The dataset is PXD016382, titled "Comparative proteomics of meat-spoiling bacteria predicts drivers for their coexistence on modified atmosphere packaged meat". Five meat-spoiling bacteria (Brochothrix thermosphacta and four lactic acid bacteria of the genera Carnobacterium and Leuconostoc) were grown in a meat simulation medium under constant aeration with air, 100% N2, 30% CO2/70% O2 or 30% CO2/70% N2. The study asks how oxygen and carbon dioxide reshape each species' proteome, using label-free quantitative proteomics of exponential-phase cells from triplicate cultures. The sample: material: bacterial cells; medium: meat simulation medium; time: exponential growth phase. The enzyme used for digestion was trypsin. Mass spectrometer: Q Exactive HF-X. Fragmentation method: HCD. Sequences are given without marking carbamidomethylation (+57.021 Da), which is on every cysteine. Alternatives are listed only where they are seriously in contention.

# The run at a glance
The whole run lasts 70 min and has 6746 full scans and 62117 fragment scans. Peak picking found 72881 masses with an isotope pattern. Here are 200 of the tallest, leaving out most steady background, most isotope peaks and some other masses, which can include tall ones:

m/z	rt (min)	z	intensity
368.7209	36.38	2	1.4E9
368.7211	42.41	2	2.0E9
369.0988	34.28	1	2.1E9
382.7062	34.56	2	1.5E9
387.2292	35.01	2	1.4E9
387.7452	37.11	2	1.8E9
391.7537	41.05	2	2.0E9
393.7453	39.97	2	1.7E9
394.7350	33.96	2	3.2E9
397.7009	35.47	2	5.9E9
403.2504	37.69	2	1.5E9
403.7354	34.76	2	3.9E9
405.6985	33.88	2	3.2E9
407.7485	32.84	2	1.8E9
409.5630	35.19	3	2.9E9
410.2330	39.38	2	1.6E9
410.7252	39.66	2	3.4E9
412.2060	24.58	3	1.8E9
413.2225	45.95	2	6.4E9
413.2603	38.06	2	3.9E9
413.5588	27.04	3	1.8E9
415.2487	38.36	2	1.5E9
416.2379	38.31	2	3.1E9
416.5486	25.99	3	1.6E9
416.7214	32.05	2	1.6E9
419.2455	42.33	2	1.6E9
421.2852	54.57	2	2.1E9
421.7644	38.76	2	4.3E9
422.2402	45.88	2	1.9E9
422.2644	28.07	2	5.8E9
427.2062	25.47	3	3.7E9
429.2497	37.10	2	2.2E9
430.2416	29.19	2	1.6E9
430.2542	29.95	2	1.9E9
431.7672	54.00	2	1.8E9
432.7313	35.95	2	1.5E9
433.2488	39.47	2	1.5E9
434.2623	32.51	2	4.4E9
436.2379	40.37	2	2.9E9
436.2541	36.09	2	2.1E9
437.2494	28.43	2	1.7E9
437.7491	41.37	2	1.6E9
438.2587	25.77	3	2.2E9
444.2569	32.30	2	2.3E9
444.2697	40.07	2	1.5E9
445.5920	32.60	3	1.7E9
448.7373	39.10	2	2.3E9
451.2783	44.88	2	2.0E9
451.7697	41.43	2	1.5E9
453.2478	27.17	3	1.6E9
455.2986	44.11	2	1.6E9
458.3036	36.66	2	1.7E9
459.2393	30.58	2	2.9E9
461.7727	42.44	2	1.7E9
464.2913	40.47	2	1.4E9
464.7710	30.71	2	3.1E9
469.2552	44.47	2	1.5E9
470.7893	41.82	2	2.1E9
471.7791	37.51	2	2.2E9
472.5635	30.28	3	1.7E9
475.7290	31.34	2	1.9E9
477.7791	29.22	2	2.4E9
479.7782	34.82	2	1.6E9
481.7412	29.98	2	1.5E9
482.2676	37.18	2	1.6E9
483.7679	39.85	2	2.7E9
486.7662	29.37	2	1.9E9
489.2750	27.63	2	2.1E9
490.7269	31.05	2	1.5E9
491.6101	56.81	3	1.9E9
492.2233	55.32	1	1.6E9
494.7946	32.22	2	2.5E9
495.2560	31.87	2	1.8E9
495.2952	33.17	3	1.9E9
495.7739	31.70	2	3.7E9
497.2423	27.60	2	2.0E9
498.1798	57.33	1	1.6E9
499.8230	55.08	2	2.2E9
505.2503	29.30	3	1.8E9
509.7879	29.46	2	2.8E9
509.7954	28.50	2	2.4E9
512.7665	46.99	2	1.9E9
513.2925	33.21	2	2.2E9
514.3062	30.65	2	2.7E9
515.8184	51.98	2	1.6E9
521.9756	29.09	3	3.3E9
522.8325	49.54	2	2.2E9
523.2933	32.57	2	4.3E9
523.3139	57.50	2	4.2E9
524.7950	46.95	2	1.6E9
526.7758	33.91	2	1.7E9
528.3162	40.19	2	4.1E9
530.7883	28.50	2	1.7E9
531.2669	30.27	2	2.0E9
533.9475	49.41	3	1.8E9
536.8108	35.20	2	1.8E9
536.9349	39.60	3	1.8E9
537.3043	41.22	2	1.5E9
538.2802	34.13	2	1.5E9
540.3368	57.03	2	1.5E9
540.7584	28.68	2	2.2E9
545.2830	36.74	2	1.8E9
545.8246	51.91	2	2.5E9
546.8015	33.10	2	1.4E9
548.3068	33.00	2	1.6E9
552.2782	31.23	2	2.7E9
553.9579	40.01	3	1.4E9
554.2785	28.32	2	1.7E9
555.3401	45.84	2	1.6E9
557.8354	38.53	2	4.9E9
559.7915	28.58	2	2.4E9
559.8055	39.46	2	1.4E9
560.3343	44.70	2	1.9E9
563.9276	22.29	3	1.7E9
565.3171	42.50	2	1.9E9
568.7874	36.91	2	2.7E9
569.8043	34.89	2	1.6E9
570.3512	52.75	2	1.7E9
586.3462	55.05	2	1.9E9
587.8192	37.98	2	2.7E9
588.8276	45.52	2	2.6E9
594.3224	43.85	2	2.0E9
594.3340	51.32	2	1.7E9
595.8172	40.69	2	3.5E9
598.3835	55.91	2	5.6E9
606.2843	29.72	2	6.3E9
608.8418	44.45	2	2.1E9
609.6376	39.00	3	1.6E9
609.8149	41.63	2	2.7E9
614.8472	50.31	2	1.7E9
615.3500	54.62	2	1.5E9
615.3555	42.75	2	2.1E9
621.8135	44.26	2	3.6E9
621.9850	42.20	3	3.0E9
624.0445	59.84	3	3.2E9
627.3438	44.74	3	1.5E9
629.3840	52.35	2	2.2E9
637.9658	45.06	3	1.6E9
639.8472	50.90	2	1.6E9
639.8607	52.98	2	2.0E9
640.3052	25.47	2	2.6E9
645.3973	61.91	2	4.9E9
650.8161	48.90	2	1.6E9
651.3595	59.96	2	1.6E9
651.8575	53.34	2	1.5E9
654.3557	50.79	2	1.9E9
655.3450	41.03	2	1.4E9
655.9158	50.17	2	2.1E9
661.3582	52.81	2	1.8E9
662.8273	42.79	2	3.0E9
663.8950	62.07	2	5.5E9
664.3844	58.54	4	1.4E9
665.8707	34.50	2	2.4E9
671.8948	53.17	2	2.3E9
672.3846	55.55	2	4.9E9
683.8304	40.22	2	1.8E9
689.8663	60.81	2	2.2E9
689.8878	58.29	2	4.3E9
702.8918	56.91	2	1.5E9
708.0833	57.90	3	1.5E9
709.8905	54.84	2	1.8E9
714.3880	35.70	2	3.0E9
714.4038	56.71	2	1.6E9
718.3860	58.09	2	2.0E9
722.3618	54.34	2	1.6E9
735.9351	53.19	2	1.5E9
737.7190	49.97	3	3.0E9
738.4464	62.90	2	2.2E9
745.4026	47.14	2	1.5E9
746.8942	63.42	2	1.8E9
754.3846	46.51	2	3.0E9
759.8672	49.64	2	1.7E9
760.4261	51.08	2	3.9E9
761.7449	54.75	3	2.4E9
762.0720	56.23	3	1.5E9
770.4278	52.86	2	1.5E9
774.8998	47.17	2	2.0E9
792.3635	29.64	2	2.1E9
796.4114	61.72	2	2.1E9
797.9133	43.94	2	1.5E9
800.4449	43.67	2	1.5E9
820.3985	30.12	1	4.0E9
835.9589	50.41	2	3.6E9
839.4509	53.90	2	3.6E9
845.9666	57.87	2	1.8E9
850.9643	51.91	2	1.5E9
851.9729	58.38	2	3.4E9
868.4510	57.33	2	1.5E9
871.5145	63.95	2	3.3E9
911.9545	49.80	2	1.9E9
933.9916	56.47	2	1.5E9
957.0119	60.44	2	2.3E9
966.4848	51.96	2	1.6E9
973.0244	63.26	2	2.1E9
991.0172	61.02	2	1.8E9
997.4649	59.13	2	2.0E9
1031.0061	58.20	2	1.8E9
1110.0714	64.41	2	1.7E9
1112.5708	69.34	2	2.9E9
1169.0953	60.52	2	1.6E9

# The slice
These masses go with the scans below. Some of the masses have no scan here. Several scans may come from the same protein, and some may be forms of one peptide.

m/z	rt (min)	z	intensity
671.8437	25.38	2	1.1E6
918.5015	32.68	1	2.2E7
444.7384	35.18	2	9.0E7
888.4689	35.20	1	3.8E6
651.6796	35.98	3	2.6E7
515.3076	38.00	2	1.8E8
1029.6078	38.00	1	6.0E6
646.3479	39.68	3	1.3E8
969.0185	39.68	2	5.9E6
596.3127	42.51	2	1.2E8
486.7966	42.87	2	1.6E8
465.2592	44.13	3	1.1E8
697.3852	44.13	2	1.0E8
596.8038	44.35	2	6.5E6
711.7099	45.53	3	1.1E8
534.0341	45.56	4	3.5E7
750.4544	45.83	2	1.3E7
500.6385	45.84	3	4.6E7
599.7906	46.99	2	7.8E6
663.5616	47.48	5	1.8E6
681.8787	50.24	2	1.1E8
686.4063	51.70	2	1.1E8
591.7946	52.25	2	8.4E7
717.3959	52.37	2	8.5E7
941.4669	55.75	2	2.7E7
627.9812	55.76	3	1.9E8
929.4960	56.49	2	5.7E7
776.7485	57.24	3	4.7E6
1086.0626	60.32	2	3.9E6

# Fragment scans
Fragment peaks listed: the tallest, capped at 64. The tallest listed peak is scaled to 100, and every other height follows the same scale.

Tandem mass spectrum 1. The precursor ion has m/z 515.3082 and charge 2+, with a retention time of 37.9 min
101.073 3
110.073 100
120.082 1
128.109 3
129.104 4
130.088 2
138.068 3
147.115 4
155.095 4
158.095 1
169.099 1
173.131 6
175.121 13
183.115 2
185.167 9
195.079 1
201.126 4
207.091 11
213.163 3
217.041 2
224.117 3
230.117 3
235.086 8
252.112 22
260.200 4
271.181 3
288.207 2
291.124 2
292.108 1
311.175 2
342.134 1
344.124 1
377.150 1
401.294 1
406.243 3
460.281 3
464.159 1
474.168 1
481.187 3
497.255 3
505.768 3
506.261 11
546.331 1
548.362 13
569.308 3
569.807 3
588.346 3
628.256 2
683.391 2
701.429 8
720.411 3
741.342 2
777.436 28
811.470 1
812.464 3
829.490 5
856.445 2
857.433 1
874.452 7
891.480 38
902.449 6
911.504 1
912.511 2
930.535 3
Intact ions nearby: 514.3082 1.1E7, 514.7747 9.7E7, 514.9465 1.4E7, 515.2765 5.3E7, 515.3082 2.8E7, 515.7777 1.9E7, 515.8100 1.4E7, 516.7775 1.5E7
What it could be:
1. VTQLQAELK: 90%
Protein: Alanine--tRNA ligase (alaS, A0A7Z8CXM3)
Interpreted peaks: 701.429 y6, 173.131 a2, 829.490 y7, 260.200 y2, 147.115 y1, 129.104 y1-H2O, 201.126 b2, 812.464 y7-NH3, 930.535 y8, 460.281 y4, 588.346 y5, 406.243 y7-H2O++, 101.073 immonium Q, 183.115 b2-H2O, 311.175 b3-H2O, 130.088 y1-NH3
Probable co-eluting peptide: HNGGDFILR [z=2] - 175.121 y1, 252.112 b2, 288.207 y2, 401.294 y3, 481.187 b5, 548.362 y4, 628.256 b6, 720.411 y6, 741.342 b7, 777.436 y7, 891.480 y8

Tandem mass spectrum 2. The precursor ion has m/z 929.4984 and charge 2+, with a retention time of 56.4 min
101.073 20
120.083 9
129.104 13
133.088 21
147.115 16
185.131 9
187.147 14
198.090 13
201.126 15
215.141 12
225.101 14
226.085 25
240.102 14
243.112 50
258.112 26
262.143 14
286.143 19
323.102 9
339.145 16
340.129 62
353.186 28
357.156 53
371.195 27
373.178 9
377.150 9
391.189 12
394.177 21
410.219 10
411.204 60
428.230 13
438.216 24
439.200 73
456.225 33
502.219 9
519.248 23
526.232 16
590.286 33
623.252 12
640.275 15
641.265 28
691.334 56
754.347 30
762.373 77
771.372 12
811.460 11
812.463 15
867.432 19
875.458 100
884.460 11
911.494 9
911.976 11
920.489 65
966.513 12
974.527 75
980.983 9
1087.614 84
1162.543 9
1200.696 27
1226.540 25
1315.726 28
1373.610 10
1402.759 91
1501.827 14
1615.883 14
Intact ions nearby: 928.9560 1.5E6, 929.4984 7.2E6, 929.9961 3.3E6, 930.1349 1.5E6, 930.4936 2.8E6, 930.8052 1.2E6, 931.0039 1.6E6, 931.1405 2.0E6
What it could be:
1. QNNVSDILVLATAQEDK: 99%
Protein: Alanine--tRNA ligase (alaS, A0A7Z8CXM3)
Interpreted peaks: 875.458 y8, 1402.759 y13, 1087.614 y10, 762.373 y7, 974.527 y9, 439.200 b4-NH3, 920.489 precursor-H2O++, 340.129 b3-NH3, 691.334 y6, 357.156 b3, 243.112 b2, 590.286 y5, 456.225 b4, 754.347 b7-NH3, 1315.726 y12, 641.265 b6-NH3, 1200.696 y11, 258.112 internal-QE, 226.085 b2-NH3, 438.216 b4-H2O, 519.248 y4, 101.073 a1, 867.432 b8-NH3, 147.115 y1, 526.232 b5-NH3, 339.145 b3-H2O, 640.275 b6-H2O, 240.102 internal-QE-H2O, 225.101 b2-H2O, 1615.883 y15, 262.143 y2, 1501.827 y14, 129.104 y1-H2O, 428.230 a4, 771.372 b7, 391.189 y3, 884.460 b8, 502.219 y4-NH3, 373.178 y3-H2O, 185.131 internal-LA

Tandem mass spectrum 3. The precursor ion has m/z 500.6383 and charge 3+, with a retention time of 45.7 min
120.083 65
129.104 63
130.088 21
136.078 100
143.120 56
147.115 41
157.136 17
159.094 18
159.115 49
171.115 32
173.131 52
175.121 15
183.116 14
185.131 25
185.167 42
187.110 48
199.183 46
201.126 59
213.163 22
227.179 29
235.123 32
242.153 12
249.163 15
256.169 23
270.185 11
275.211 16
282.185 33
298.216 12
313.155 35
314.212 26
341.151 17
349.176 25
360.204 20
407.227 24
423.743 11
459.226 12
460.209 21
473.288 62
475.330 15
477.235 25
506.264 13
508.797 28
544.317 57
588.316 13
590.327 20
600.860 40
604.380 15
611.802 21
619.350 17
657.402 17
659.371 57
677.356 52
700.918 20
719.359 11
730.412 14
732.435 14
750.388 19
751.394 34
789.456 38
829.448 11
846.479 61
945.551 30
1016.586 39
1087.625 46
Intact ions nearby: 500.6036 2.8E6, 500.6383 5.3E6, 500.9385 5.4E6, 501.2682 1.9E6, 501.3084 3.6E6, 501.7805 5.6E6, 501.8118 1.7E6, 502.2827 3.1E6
What it could be:
1. VSLLAAVNQESIKK: 99%
Protein: Alanine--tRNA ligase (alaS, A0A7Z8CXM3)
Interpreted peaks: 129.104 y1-H2O, 846.479 y7, 544.317 y10++, 159.115 a2, 187.110 b2, 1087.625 y10, 147.115 y1, 600.860 y11++, 1016.586 y9, 282.185 b3-H2O, 945.551 y8, 508.797 y9++, 314.212 internal-SLL, 256.169 internal-LAA, 130.088 y1-NH3, 700.918 y13++, 657.402 y12++, 275.211 y2, 475.330 y4, 604.380 y5, 732.435 y6, 242.153 internal-AAV, 298.216 internal-LLA, 423.743 y7++, 829.448 y7-NH3
Probable co-eluting peptide: LKDVFGYSLQSDK [z=3] - 349.176 y3, 477.235 y4, 590.327 y5, 677.356 y6

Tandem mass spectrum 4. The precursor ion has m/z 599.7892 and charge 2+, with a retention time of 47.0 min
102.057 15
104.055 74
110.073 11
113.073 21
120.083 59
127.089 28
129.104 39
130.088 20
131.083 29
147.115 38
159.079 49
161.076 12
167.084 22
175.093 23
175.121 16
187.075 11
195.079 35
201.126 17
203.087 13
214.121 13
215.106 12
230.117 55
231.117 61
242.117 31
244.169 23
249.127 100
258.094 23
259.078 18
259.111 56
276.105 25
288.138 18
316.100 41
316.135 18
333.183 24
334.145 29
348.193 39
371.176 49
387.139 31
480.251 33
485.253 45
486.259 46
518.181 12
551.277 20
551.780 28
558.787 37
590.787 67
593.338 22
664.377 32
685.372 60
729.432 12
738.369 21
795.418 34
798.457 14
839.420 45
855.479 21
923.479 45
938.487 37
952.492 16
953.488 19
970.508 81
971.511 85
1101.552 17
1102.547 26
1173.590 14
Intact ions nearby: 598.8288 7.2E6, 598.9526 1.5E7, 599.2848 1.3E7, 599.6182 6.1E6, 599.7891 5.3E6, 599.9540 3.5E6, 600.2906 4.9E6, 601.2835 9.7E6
What it could be:
1. QM[+15.9949]GAMALFGEK: 99%
Protein: Alanine--tRNA ligase (alaS, A0A7Z8CXM3)
Interpreted peaks: 104.055 immonium M, 590.787 precursor-H2O++, 120.083 immonium F, 923.479 y9, 316.100 b3-NH3, 129.104 y1-H2O, 147.115 y1, 795.418 y7, 480.251 y4, 664.377 y6, 387.139 b4-NH3, 334.145 internal-FGE, 276.105 b2, 333.183 y3, 258.094 b2-H2O, 593.338 y5, 130.088 y1-NH3, 259.078 b2-NH3, 316.135 internal-FGE-H2O, 102.057 immonium E, 518.181 b5-NH3

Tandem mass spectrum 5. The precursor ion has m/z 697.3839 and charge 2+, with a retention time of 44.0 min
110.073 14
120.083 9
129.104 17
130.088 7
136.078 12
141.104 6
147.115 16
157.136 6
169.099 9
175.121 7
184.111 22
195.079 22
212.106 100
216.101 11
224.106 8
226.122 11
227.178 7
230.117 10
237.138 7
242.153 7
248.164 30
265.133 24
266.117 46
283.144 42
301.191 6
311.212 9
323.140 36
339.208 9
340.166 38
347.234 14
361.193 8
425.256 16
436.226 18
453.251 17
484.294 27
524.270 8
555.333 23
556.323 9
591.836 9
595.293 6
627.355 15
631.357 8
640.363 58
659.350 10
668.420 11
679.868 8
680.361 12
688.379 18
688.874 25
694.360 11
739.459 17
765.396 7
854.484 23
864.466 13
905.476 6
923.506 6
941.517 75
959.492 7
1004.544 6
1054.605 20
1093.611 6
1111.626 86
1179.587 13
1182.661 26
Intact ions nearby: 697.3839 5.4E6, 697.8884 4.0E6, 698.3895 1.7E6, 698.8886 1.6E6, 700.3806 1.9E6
What it could be:
1. NPAGLSDALAHVTK: 99%
Protein: Alanine--tRNA ligase (alaS, A0A7Z8CXM3)
Interpreted peaks: 212.106 b2, 1111.626 y11, 941.517 y9, 640.363 y13++, 266.117 b3-NH3, 283.144 b3, 340.166 b4, 323.140 b4-NH3, 248.164 y2, 484.294 y4, 1182.661 y12, 688.874 precursor-NH3++, 265.133 b3-H2O, 555.333 y5, 854.484 y8, 184.111 a2, 195.079 b2-NH3, 1054.605 y10, 436.226 b5-NH3, 688.379 precursor-H2O++, 129.104 y1-H2O, 453.251 b5, 739.459 y7, 147.115 y1, 425.256 a5, 347.234 y3, 110.073 immonium H, 668.420 y6, 226.122 internal-PAG, 169.099 internal-PA, 591.836 y12++, 339.208 internal-PAGL, 631.357 y13-H2O++, 524.270 b11++, 130.088 y1-NH3, 242.153 internal-AGL, 237.138 internal-HV, 141.104 internal-PA-CO, 923.506 y9-H2O, 1093.611 y11-H2O

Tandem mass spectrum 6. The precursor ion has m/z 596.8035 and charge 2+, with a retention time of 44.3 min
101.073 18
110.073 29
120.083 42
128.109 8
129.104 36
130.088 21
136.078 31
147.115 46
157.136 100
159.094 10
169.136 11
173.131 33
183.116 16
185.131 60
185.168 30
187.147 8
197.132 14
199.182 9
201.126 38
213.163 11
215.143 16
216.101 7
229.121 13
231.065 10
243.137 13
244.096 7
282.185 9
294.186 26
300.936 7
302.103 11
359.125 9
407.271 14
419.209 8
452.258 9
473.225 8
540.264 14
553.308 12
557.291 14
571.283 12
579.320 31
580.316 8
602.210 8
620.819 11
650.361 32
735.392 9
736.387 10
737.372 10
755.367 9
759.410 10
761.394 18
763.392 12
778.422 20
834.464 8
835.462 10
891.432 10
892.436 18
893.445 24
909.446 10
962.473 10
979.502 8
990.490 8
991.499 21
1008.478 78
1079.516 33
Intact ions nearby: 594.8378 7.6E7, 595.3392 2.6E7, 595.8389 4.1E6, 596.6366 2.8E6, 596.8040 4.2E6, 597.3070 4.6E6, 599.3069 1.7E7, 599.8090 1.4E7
What it could be:
1. LAN[+0.9840]DQAGDIFK: 99%
Protein: Alanine--tRNA ligase (alaS, A0A7Z8CXM3)
Interpreted peaks: 157.136 a2, 1008.478 y9, 185.131 b2, 147.115 y1, 120.083 immonium F, 201.126 internal-DI-CO, 129.104 y1-H2O, 1079.516 y10, 650.361 y6, 579.320 y5, 294.186 y2, 893.445 y8, 130.088 y1-NH3, 778.422 y7, 761.394 y7-NH3, 101.073 immonium Q, 407.271 y3, 540.264 y10++, 229.121 internal-DI, 302.103 internal-AN[+0.9840]D, 231.065 internal-N[+0.9840]D, 359.125 internal-N[+0.9840]DQ, 216.101 internal-DQ-CO, 244.096 internal-DQ

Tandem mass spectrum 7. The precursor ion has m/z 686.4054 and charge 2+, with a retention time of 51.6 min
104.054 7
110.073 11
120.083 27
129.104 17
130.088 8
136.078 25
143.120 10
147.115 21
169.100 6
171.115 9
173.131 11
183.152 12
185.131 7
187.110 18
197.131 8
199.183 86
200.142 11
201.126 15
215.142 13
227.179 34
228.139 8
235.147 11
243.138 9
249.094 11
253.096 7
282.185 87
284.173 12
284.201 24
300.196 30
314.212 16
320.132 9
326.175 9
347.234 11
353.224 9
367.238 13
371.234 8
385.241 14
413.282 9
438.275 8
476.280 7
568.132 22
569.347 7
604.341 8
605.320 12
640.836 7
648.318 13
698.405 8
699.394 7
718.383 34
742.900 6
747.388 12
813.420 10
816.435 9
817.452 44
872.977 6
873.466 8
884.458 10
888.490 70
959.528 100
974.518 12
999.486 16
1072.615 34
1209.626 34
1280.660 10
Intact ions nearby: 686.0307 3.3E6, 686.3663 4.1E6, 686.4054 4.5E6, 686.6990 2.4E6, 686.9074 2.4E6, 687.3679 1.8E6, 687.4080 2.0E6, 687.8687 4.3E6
Against scan 3, the neutral mass is about 128.10 Da lighter. Recurring here: that scan's b2 and y1. Moved by the same mass: scan 3's y4 to 347.234 (y3 here), y5 to 476.280 (y4 here), y6 to 604.341 (y5 here), y7 to 718.383 (y6 here), y8 to 817.452 (y7 here).
What it could be:
1. VSLLAAVNQESIK: 99%
Protein: Alanine--tRNA ligase (alaS, A0A7Z8CXM3)
Interpreted peaks: 959.528 y9, 282.185 b3-H2O, 888.490 y8, 817.452 y7, 718.383 y6, 1072.615 y10, 300.196 b3, 147.115 y1, 187.110 b2, 129.104 y1-H2O, 314.212 internal-SLL, 201.126 internal-SL, 173.131 internal-SL-CO, 347.234 y3, 143.120 internal-AV-CO, 171.115 internal-AV, 413.282 b4, 130.088 y1-NH3, 604.341 y5, 185.131 internal-LA, 476.280 y4, 169.100 b2-H2O
Probable co-eluting peptide: IIGLMTM[+15.9949]APIDADEATIHK [z=3] - 227.179 b2, 284.173 y2, 284.201 b3, 569.347 y5, 813.420 y7, 884.458 y8, 999.486 y9, 1209.626 y11, 1280.660 y12

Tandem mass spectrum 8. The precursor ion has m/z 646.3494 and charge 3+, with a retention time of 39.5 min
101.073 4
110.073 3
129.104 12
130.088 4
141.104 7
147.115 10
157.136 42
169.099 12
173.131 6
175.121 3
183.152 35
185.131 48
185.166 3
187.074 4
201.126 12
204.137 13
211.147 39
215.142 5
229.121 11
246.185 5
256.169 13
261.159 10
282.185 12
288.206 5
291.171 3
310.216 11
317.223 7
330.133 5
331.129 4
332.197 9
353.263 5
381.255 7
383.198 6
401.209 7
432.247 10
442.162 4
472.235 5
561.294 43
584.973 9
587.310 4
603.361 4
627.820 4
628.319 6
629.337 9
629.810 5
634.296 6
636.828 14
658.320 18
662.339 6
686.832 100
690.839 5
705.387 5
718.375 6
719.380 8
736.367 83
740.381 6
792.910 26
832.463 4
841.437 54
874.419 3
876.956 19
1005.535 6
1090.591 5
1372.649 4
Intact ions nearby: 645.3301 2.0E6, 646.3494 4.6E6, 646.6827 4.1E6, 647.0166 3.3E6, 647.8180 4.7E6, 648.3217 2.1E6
What it could be:
1. AIAPLVGGGGGGRPDMAQAGGK: 99%
Protein: Alanine--tRNA ligase (alaS, A0A7Z8CXM3)
Interpreted peaks: 686.832 y16++, 736.367 y17++, 841.437 y19++, 185.131 b2, 561.294 y19+++, 157.136 a2, 211.147 internal-PL, 183.152 internal-PL-CO, 792.910 y18++, 876.956 y20++, 658.320 y15++, 256.169 b3, 204.137 y2, 282.185 internal-IAP, 169.099 internal-AP, 129.104 y1-H2O, 310.216 internal-PLV, 147.115 y1, 261.159 y3, 584.973 y20+++, 332.197 y4, 141.104 internal-AP-CO, 381.255 internal-APLV, 662.339 y7, 629.810 y14++, 1372.649 y16, 101.073 immonium Q, 130.088 y1-NH3, 874.419 y9

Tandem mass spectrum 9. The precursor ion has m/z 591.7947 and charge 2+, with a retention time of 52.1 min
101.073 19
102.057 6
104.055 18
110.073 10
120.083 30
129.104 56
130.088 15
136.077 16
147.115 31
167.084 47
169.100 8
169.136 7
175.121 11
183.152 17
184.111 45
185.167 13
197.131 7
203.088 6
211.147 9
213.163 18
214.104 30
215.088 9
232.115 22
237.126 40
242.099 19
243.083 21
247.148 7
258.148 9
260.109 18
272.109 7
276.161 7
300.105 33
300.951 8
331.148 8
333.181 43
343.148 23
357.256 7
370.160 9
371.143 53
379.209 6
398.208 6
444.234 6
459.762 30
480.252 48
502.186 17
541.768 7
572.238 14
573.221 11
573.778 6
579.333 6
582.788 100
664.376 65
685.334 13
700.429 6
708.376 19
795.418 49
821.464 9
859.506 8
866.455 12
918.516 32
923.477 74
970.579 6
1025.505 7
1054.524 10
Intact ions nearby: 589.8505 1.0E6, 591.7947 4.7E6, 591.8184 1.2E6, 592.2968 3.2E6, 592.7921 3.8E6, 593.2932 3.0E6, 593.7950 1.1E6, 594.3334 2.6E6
Against scan 4, this peptide measures about 15.99 Da lighter. The peaks in common include scan 4's y1, y3, y4, y6, y7 and y9. Shifted by that mass: that scan's b2 to 260.109.
What it could be:
1. QMGAMALFGEK: 99%
Protein: Alanine--tRNA ligase (alaS, A0A7Z8CXM3)
Interpreted peaks: 582.788 precursor-H2O++, 923.477 y9, 664.376 y6, 129.104 y1-H2O, 371.143 b4-NH3, 795.418 y7, 480.252 y4, 333.181 y3, 300.105 b3-NH3, 147.115 y1, 120.083 immonium F, 232.115 a2, 243.083 b2-NH3, 101.073 a1, 242.099 b2-H2O, 260.109 b2, 104.055 immonium M, 502.186 b5-NH3, 130.088 y1-NH3, 572.238 b6-H2O, 866.455 y8, 573.221 b6-NH3, 1054.524 y10, 370.160 b4-H2O, 258.148 y2-H2O, 331.148 internal-GAMA, 276.161 y2, 203.088 internal-AM, 102.057 immonium E

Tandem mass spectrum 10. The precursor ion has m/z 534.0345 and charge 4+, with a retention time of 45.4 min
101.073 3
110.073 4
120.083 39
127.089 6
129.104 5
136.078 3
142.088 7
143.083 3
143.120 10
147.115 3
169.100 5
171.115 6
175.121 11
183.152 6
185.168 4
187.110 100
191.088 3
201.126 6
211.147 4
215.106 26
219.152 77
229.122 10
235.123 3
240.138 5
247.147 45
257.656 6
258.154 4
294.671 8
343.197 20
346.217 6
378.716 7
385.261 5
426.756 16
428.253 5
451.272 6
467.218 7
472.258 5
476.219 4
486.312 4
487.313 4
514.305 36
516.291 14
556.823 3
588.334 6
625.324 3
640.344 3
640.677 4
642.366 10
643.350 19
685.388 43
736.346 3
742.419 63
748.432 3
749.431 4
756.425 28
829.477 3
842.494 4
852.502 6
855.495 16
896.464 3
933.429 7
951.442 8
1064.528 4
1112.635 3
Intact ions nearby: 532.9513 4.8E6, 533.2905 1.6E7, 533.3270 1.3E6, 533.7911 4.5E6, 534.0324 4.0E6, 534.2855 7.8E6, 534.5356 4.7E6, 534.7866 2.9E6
What it could be:
1. DVLGDHANQAGSLVAPHYLR: 90%
Protein: Alanine--tRNA ligase (alaS, A0A7Z8CXM3)
Interpreted peaks: 187.110 a2, 685.388 y5, 756.425 y6, 215.106 b2, 343.197 y5++, 855.495 y7, 175.121 y1, 294.671 y4++, 467.218 b9-NH3++, 378.716 y6++, 451.272 y3, 588.334 y4, 428.253 y7++, 110.073 immonium H, 640.677 y18+++ isotope, 136.078 immonium Y, 101.073 immonium Q, 1112.635 y10, 556.823 y10++, 640.344 y18+++

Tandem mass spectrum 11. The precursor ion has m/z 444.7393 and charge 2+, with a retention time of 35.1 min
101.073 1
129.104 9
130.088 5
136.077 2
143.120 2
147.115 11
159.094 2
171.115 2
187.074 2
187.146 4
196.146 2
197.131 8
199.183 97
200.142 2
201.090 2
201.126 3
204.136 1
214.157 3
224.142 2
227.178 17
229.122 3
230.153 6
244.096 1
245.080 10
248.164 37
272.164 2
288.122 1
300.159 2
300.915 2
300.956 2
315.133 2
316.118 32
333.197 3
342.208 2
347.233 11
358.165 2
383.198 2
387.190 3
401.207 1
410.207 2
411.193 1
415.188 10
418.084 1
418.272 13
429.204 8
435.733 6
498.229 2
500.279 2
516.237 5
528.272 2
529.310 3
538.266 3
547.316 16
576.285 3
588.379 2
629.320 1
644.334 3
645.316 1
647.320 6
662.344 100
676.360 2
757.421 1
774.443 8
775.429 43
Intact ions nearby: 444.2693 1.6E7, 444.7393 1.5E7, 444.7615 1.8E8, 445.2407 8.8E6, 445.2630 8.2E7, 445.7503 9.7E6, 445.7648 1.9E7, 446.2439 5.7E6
What it could be:
1. QLADQWK: 90%
Protein: Alanine--tRNA ligase (alaS, A0A7Z8CXM3)
Interpreted peaks: 147.115 y1, 647.320 y5, 435.733 precursor-H2O++, 130.088 y1-NH3, 576.285 y4, 333.197 y2, 214.157 a2, 538.266 b5-H2O, 410.207 b4-H2O, 159.094 immonium W, 224.142 b2-H2O, 101.073 a1, 411.193 b4-NH3

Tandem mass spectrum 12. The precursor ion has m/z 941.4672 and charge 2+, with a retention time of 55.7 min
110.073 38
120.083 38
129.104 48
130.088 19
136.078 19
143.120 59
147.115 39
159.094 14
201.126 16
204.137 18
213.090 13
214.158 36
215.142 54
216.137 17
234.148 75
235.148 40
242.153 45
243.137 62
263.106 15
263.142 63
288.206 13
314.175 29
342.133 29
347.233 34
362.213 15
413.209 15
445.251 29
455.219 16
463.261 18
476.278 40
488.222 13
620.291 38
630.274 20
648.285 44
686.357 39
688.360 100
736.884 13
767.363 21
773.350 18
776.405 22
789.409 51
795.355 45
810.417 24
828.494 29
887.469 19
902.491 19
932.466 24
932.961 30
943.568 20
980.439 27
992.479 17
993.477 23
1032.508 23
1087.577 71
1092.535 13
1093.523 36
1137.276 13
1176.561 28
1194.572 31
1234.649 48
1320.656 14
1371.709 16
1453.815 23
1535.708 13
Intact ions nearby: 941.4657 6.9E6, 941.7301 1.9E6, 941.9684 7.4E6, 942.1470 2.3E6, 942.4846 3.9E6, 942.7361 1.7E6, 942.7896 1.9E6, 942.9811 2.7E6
What it could be: none found

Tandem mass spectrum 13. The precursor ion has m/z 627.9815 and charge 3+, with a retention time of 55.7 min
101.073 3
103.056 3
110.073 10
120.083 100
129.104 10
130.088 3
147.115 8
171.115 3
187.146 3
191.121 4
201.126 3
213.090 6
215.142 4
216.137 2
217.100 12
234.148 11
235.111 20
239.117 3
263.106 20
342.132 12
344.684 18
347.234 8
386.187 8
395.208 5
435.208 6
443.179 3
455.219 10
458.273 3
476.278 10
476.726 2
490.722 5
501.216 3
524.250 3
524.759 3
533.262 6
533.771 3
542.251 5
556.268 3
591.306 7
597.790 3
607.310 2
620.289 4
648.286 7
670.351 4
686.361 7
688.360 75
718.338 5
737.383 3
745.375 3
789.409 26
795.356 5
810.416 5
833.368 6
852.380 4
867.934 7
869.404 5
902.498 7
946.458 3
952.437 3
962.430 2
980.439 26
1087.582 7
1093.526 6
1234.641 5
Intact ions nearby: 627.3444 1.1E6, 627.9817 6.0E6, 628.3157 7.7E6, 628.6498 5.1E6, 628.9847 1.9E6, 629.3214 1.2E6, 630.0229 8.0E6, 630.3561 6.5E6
What it could be: unknown

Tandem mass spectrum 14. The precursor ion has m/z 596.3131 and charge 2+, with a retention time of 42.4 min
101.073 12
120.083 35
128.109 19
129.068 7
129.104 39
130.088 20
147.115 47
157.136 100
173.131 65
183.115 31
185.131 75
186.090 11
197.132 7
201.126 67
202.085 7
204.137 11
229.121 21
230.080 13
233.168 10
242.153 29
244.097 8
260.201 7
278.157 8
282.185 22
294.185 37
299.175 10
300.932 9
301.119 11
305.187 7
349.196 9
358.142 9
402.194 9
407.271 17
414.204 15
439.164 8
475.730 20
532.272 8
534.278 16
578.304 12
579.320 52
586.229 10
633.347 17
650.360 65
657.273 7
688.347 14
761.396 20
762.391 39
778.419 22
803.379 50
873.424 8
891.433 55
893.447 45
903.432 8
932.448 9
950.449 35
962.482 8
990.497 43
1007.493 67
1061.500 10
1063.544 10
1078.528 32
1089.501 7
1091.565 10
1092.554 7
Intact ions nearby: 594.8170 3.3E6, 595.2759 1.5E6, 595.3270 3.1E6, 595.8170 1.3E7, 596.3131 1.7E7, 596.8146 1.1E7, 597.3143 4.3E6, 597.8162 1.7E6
Relative to scan 6, the neutral mass is about 0.98 Da lighter. Shared peaks include scan 6's b2, y1, y2, y3, y5, y6, y7 and y8. Shifted by that mass: that scan's y9 to 1007.493, y10 to 1078.528.
What it could be:
1. LANDQAGDIFK: 99%
Protein: Alanine--tRNA ligase (alaS, A0A7Z8CXM3)
Interpreted peaks: 157.136 a2, 185.131 b2, 1007.493 y9, 650.360 y6, 579.320 y5, 147.115 y1, 893.447 y8, 129.104 y1-H2O, 294.185 y2, 120.083 immonium F, 1078.528 y10, 778.419 y7, 229.121 internal-DI, 761.396 y7-NH3, 130.088 y1-NH3, 407.271 y3, 414.204 b4, 230.080 internal-ND, 101.073 immonium Q, 186.090 internal-AN, 301.119 internal-AND, 299.175 b3, 1061.500 y10-NH3, 358.142 internal-NDQ, 244.097 internal-DQ, 202.085 internal-ND-CO, 129.068 internal-AG
Probable co-eluting peptide: VTVEEVNAAMK [z=2] - 201.126 b2, 278.157 y2, 349.196 y3, 534.278 y5, 633.347 y6, 762.391 y7, 891.433 y8

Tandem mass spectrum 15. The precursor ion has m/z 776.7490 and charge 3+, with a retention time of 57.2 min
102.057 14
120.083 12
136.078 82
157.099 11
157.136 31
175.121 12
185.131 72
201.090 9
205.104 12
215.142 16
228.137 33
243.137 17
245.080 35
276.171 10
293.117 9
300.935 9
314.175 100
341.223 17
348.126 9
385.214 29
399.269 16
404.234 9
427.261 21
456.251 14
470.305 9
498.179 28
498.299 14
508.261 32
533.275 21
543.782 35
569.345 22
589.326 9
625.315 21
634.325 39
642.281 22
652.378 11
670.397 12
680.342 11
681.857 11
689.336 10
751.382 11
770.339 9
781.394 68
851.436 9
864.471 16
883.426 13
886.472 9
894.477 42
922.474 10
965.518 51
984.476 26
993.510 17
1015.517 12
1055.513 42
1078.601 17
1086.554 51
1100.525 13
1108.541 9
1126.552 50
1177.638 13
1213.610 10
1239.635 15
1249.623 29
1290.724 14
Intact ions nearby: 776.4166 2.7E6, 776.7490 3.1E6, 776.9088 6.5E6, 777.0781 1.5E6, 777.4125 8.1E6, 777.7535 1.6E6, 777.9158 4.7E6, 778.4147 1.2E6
What it could be:
1. RIEAVTSEEAYLALFTEQTR via the M+1 peak: 99%
Protein: Alanine--tRNA ligase (alaS, A0A7Z8CXM3)
Interpreted peaks: 314.175 internal-IEA, 136.078 immonium Y, 185.131 internal-LA, 781.394 y6, 1086.554 b10, 965.518 y8, 894.477 y7, 634.325 y5, 543.782 b10++, 508.261 b9++, 157.136 internal-LA-CO, 1249.623 b11, 569.345 b5, 625.315 b11++, 533.275 y4, 1078.601 y9, 243.137 internal-IE, 215.142 internal-IE-CO, 102.057 immonium E, 120.083 immonium F, 175.121 y1, 1015.517 b9, 670.397 b6, 681.857 b12++, 276.171 y2, 201.090 internal-EA, 404.234 y3, 886.472 b8

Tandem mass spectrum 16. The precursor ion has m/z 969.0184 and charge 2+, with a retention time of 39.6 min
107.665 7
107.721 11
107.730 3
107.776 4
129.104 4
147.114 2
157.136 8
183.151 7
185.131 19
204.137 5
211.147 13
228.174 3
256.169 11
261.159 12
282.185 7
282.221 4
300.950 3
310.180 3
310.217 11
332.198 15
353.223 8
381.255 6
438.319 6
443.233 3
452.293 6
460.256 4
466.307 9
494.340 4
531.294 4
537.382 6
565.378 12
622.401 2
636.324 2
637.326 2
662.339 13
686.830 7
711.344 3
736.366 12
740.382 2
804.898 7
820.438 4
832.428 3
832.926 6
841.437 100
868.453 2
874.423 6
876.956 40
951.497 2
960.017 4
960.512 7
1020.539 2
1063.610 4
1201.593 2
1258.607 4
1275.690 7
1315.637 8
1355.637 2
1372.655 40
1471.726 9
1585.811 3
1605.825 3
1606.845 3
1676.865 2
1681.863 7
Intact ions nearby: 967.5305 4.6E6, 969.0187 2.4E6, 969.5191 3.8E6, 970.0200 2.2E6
The same neutral mass as scan 8, at another charge and at about the same time. Shared peaks include that scan's y4, y7, y9, y16, y16++, y17++, y19++ and y20++.
What it could be:
1. AIAPLVGGGGGGRPDMAQAGGK: 99%
Protein: Alanine--tRNA ligase (alaS, A0A7Z8CXM3)
Interpreted peaks: 841.437 y19++, 876.956 y20++, 1372.655 y16, 185.131 b2, 332.198 y4, 662.339 y7, 211.147 internal-PL, 261.159 y3, 565.378 b6, 736.366 y17++, 256.169 b3, 310.217 internal-PLV, 466.307 b5, 1471.726 y17, 353.223 b4, 157.136 a2, 1315.637 y15, 1275.690 b15, 183.151 internal-PL-CO, 686.830 y16++, 1681.863 y19, 960.512 precursor-NH3++, 282.185 internal-IAP, 381.255 internal-APLV, 874.423 y9, 537.382 a6, 832.926 y19-NH3++, 204.137 y2, 531.294 y6, 1063.610 b13, 460.256 y5, 1258.607 y14, 960.017 precursor-H2O++, 129.104 y1-H2O, 832.428 y19-H2O++, 228.174 a3, 443.233 y5-NH3, 1605.825 b18, 147.114 y1, 1676.865 b19, 1201.593 y13, 1355.637 y16-NH3, 622.401 b7

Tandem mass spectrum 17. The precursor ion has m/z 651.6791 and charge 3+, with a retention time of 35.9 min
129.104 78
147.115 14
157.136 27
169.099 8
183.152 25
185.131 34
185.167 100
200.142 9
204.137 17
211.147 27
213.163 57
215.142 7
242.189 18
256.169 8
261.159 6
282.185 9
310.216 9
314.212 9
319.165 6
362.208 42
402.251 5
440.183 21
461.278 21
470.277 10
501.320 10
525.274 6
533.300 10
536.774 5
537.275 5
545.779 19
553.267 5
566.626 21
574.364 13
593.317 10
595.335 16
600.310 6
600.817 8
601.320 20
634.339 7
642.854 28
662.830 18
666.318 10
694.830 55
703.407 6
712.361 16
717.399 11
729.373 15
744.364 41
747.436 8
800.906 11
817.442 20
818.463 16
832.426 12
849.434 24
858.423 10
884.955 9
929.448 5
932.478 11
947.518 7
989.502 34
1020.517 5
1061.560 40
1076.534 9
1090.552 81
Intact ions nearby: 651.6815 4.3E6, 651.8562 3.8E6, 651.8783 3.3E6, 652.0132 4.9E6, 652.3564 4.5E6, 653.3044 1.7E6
Against scan 8, the neutral mass is about 15.99 Da heavier. Shared peaks include scan 8's b2, b3, y1, y2 and y3. Shifted by that mass, divided by the ion's charge: scan 8's y15++ to 666.318, y16++ to 694.830, y17++ to 744.364, y18++ to 800.906, y19++ to 849.434.
What it could be:
1. AIAPLVGGGGGGRPDM[+15.9949]AQAGGK: 90%
Protein: Alanine--tRNA ligase (alaS, A0A7Z8CXM3)
Interpreted peaks: 129.104 y1-H2O, 694.830 y16++, 744.364 y17++, 185.131 b2, 157.136 a2, 849.434 y19++, 566.626 y19+++, 662.830 y16-CH4SO++, 204.137 y2, 712.361 y17-CH4SO++, 147.115 y1, 800.906 y18++, 666.318 y15++, 310.216 internal-PLV, 282.185 internal-IAP, 884.955 y20++, 256.169 b3, 261.159 y3
Probable co-eluting peptide: VLTGDNEIVSQK [z=2] - 213.163 b2, 314.212 b3, 362.208 y3, 461.278 y4, 574.364 y5, 600.310 b6, 703.407 y6, 932.478 y8, 989.502 y9, 1090.552 y10

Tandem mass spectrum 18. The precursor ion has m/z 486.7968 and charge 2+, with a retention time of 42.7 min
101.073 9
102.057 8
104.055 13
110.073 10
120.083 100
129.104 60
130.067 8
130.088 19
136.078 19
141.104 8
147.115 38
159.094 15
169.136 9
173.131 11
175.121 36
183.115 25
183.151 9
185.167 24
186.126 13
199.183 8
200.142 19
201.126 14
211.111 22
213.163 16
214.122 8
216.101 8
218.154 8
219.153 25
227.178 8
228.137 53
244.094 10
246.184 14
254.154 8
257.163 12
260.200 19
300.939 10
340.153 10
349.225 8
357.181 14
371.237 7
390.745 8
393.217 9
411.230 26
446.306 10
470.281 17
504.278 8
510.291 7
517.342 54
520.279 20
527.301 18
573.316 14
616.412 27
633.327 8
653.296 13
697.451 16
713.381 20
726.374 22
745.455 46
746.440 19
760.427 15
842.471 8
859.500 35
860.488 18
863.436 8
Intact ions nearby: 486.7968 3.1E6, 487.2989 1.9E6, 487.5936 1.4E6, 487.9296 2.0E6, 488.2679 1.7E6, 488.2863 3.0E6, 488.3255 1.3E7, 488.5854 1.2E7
What it could be:
1. LNEVASLVK: 99%
Protein: Alanine--tRNA ligase (alaS, A0A7Z8CXM3)
Interpreted peaks: 129.104 y1-H2O, 517.342 y5, 228.137 b2, 745.455 y7, 147.115 y1, 859.500 y8, 616.412 y6, 211.111 b2-NH3, 200.142 a2, 130.088 y1-NH3, 246.184 y2, 357.181 b3, 340.153 b3-NH3, 446.306 y4, 102.057 immonium E, 842.471 y8-NH3

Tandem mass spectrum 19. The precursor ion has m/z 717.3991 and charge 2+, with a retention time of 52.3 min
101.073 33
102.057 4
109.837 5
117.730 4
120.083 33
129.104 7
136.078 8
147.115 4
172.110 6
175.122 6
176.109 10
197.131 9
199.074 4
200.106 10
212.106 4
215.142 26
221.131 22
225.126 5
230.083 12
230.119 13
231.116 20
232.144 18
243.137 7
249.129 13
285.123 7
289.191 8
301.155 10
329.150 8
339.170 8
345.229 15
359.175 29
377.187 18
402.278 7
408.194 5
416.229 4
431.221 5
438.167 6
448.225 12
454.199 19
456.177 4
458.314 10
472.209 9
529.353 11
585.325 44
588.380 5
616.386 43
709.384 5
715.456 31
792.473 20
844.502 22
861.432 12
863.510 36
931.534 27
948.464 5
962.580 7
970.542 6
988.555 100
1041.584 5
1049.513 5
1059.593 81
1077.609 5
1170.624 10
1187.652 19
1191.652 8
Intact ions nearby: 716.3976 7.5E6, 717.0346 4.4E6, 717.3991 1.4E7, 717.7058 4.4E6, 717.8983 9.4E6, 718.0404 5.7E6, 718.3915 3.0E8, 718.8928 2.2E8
What it could be:
1. EINDVAGFSVIAAK: 99%
Protein: Alanine--tRNA ligase (alaS, A0A7Z8CXM3)
Interpreted peaks: 1059.593 y11-H2O, 863.510 y9, 120.083 immonium F, 215.142 a2, 792.473 y8, 454.199 b4-H2O, 472.209 b4, 289.191 y3, 339.170 b3-H2O, 1191.652 y12, 329.150 internal-NDV, 129.104 y1-H2O, 243.137 b2, 962.580 y10, 402.278 y4, 588.380 y6, 225.126 b2-H2O, 1077.609 y11, 102.057 a1, 147.115 y1

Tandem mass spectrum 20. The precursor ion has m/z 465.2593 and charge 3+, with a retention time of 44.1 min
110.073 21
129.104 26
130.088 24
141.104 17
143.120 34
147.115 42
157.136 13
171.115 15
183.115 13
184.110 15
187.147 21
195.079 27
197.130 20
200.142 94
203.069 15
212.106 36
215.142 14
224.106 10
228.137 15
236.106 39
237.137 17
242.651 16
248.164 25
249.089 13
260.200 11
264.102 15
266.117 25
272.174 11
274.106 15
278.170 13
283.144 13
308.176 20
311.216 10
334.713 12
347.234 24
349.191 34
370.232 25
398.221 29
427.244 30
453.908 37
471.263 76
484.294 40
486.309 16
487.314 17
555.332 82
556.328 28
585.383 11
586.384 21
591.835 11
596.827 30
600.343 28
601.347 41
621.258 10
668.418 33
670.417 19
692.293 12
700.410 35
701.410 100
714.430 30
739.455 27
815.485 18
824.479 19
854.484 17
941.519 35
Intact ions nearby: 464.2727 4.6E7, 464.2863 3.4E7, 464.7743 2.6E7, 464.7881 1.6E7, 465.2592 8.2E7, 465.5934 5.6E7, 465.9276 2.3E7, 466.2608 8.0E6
The same neutral mass as scan 5, at another charge and at about the same time. Shared peaks include that scan's y3, y4, y5, y6, y7, y8, y9 and y12++.
What it could be:
1. NPAGLSDALAHVTK: 99%
Protein: Alanine--tRNA ligase (alaS, A0A7Z8CXM3)
Interpreted peaks: 555.332 y5, 471.263 y9++, 147.115 y1, 484.294 y4, 212.106 b2, 941.519 y9, 668.418 y6, 427.244 y13+++, 739.455 y7, 195.079 b2-NH3, 129.104 y1-H2O, 248.164 y2, 266.117 b3-NH3, 370.232 y7++, 347.234 y3, 130.088 y1-NH3, 110.073 immonium H, 308.176 internal-AHV, 854.484 y8, 242.651 y4++, 184.110 a2, 274.106 internal-SDA, 283.144 b3, 278.170 y5++, 334.713 y6++, 591.835 y12++

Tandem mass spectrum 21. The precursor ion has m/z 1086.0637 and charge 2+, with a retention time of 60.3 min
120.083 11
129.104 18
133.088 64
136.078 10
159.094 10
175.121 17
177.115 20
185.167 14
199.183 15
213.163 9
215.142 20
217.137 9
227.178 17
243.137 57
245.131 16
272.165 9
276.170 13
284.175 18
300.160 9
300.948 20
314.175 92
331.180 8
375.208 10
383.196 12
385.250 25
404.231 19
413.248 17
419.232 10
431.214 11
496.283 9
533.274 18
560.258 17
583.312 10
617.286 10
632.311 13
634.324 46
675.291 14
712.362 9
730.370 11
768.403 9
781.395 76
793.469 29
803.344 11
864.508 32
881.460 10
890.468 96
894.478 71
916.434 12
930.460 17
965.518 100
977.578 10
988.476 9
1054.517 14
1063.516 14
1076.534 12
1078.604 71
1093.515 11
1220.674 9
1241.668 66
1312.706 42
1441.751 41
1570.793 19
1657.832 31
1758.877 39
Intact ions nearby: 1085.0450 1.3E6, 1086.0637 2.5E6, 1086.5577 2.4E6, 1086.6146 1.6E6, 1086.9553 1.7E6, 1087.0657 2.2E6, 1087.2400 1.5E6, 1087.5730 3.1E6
What it could be:
1. IEAVTSEEAYLALFTEQTR: 99%
Protein: Alanine--tRNA ligase (alaS, A0A7Z8CXM3)
Interpreted peaks: 965.518 y8, 314.175 b3, 781.395 y6, 1078.604 y9, 894.478 y7, 1241.668 y10, 243.137 b2, 634.324 y5, 1312.706 y11, 1441.751 y12, 1758.877 y15, 1657.832 y14, 385.250 a4, 215.142 a2, 1570.793 y13, 404.231 y3, 533.274 y4, 930.460 b9, 175.121 y1, 413.248 b4, 276.170 y2, 1093.515 b10, 730.370 b7, 120.083 immonium F, 136.078 immonium Y, 583.312 b6-H2O, 419.232 internal-AYLA, 712.362 b7-H2O, 272.165 internal-AVT, 300.160 internal-EAV, 496.283 b5-H2O

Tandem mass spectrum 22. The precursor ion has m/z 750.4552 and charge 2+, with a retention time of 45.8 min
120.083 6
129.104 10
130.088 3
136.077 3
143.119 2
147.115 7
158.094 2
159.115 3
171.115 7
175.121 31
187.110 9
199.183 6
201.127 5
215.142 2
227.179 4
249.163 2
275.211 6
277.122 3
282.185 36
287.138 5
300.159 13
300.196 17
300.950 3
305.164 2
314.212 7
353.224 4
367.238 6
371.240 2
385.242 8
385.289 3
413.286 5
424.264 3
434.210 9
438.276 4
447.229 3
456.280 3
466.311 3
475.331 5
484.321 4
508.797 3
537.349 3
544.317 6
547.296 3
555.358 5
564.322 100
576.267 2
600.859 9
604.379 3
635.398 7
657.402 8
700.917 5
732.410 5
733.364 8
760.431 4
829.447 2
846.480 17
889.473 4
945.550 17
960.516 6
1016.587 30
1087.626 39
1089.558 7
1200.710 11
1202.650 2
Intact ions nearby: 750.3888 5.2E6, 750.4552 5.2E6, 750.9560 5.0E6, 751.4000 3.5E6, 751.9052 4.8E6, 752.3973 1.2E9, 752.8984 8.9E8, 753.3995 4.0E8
Same neutral mass as scan 3, in a different charge state and at about the same time. The peaks in common include that scan's y8, y9, y9++, y10, y10++, y11++, y12++ and y13++.
What it could be:
1. VSLLAAVNQESIKK: 99%
Protein: Alanine--tRNA ligase (alaS, A0A7Z8CXM3)
Interpreted peaks: 1087.626 y10, 282.185 b3-H2O, 1016.587 y9, 300.196 b3, 945.550 y8, 846.480 y7, 1200.710 y11, 129.104 y1-H2O, 187.110 b2, 600.859 y11++, 657.402 y12++, 314.212 internal-SLL, 147.115 y1, 199.183 internal-LL-CO, 275.211 y2, 544.317 y10++, 475.331 y4, 700.917 y13++, 413.286 b4, 201.127 internal-SL, 555.358 b6, 484.321 b5, 227.179 internal-LL, 385.289 a4, 537.349 b6-H2O, 508.797 y9++, 130.088 y1-NH3, 604.379 y5, 159.115 a2, 466.311 b5-H2O, 829.447 y7-NH3
Probable co-eluting peptide: VAEIEAEGDVATGIK [z=2] - 171.115 b2, 300.159 b3, 760.431 y8, 889.473 y9, 960.516 y10, 1089.558 y11, 1202.650 y12

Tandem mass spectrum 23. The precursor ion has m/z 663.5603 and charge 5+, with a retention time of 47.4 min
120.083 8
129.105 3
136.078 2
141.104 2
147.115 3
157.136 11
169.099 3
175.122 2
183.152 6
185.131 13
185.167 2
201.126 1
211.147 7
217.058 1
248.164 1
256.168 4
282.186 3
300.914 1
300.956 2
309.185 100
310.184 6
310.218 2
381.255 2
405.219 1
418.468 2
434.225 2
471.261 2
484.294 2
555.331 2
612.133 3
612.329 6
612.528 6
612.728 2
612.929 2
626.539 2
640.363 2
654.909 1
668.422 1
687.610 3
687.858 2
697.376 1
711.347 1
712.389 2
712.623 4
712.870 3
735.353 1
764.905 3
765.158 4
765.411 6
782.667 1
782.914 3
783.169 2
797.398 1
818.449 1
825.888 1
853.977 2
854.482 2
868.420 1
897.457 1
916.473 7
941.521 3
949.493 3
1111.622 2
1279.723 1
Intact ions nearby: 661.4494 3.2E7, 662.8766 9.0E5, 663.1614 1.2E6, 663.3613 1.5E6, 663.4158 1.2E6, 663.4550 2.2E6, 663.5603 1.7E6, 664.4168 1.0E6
What it could be:
1. AIAPLVGGGGGGRPDMAQAGGKNPAGLSDALAHVTK via the M+2 peak: 90%
2. AIAPLVGGGGGGRPDMAQ[+0.9840]AGGKNPAGLSDALAHVTK via the M+1 peak: 5%
The 1 Da shift has two readings: isotope or deamidation.
Protein: Alanine--tRNA ligase (alaS, A0A7Z8CXM3)
Interpreted peaks for the first candidate: 185.131 b2, 157.136 a2, 916.473 y30+++, 612.329 y19+++, 256.168 b3, 949.493 y31+++, 941.521 y9, 129.105 y1-H2O, 282.186 internal-IAP, 147.115 y1, 640.363 y13++, 555.331 y5, 854.482 y8, 381.255 internal-APLV, 471.261 y9++, 1111.622 y11, 310.218 internal-PLV, 484.294 y4, 853.977 y18++, 1279.723 y13, 248.164 y2, 897.457 y29+++, 668.422 y6, 697.376 y14++, 818.449 y17++

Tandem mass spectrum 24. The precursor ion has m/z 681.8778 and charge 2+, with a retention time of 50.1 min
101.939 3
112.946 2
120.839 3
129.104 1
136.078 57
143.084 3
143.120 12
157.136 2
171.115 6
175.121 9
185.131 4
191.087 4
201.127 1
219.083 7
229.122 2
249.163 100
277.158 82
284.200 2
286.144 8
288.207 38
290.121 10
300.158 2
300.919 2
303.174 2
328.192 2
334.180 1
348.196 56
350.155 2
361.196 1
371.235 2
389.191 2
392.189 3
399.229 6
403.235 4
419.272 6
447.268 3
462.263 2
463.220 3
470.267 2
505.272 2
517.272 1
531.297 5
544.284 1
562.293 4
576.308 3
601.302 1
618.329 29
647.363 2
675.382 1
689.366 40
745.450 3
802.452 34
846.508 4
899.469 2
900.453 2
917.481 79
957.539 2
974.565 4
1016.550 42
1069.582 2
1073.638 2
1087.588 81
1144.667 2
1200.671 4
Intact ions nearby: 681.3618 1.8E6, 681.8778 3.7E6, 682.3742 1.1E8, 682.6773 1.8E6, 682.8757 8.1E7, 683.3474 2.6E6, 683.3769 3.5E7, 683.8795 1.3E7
What it could be:
1. SMAVQTGLLSEVK: 90%
Protein: Alanine--tRNA ligase (alaS, A0A7Z8CXM3)
Interpreted peaks: 290.121 b3, 219.083 b2, 846.508 y8, 974.565 y9, 191.087 a2, 745.450 y7, 957.539 y9-NH3, 1073.638 y10, 1144.667 y11, 389.191 b4, 462.263 y4, 129.104 y1-H2O, 361.196 a4
Probable co-eluting peptide: YLAVDLASQDIR [z=2] - 175.121 y1, 277.158 b2, 288.207 y2, 348.196 b3, 403.235 y3, 447.268 b4, 531.297 y4, 562.293 b5, 618.329 y5, 675.382 b6, 689.366 y6, 802.452 y7, 917.481 y8, 1016.550 y9, 1087.588 y10, 1200.671 y11

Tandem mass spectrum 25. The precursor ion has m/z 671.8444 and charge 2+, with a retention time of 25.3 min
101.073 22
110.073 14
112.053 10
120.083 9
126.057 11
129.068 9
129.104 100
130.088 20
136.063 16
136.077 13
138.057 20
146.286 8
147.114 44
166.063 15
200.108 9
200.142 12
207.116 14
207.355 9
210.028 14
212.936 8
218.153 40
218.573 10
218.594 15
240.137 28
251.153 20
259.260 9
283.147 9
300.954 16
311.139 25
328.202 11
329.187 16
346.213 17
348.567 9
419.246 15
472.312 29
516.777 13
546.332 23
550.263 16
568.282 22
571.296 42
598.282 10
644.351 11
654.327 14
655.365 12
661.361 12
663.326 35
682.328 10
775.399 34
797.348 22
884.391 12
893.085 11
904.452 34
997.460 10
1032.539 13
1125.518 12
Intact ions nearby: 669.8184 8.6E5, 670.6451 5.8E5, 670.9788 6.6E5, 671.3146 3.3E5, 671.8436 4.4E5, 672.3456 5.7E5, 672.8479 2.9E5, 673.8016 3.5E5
What it could be:
1. [-18.0106]-EAQKENDSLQAK: 75%
Protein: Alanine--tRNA ligase (alaS, A0A7Z8CXM3), if the peptide is right
Interpreted peaks: 129.104 y1-H2O, 147.114 y1, 218.153 y2, 663.326 precursor-NH3++, 775.399 y7, 904.452 y8, 311.139 b3, 546.332 y5, 568.282 b5, 797.348 b7, 101.073 immonium Q, 130.088 y1-NH3, 346.213 y3, 329.187 y3-NH3, 550.263 b5-H2O, 654.327 a6, 1032.539 y9, 516.777 y9++, 1125.518 b10, 661.361 y6, 884.391 b8, 200.142 y2-H2O, 328.202 y3-H2O, 682.328 b6, 997.460 b9, 200.108 internal-AQ, 283.147 a3

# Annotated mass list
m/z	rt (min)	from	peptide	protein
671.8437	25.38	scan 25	[-18.0106]-EAQKENDSLQAK (uncertain)	alaS, if the peptide is right
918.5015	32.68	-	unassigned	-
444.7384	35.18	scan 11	QLADQWK	alaS
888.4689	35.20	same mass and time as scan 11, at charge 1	QLADQWK	alaS
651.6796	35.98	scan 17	AIAPLVGGGGGGRPDM[+15.9949]AQAGGK	alaS
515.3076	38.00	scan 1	VTQLQAELK	alaS
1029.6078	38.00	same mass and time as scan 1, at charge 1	VTQLQAELK	alaS
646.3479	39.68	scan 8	AIAPLVGGGGGGRPDMAQAGGK	alaS
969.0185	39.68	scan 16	AIAPLVGGGGGGRPDMAQAGGK	alaS
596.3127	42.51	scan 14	LANDQAGDIFK	alaS
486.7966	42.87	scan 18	LNEVASLVK	alaS
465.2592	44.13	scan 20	NPAGLSDALAHVTK	alaS
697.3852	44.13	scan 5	NPAGLSDALAHVTK	alaS
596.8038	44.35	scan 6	LAN[+0.9840]DQAGDIFK	alaS
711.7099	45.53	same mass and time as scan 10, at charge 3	DVLGDHANQAGSLVAPHYLR	alaS
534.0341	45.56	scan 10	DVLGDHANQAGSLVAPHYLR	alaS
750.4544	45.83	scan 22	VSLLAAVNQESIKK	alaS
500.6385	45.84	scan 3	VSLLAAVNQESIKK	alaS
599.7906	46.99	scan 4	QM[+15.9949]GAMALFGEK	alaS
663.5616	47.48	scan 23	AIAPLVGGGGGGRPDMAQAGGKNPAGLSDALAHVTK via the M+2 peak	alaS
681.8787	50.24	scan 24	SMAVQTGLLSEVK	alaS
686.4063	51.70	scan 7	VSLLAAVNQESIK	alaS
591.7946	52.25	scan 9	QMGAMALFGEK	alaS
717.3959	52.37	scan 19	EINDVAGFSVIAAK	alaS
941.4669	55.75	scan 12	unassigned	-
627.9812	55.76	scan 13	unassigned	-
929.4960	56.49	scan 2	QNNVSDILVLATAQEDK	alaS
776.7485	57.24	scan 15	RIEAVTSEEAYLALFTEQTR via the M+1 peak	alaS
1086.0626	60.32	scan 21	IEAVTSEEAYLALFTEQTR	alaS

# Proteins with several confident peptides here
- Scans 1, 2, 3, 4, 5, 6, 7, 8, 9, 10, 11, 14, 15, 16, 17, 18, 19, 20, 21, 22, 23 and 24: 16 peptides of Alanine--tRNA ligase (alaS, A0A7Z8CXM3). These scans cover residues 444-456, 581-600, 643-653, 699-727, 738-746, 759-783, 794-831 and 841-876 of its 882 residues. Scan 25 may belong here too.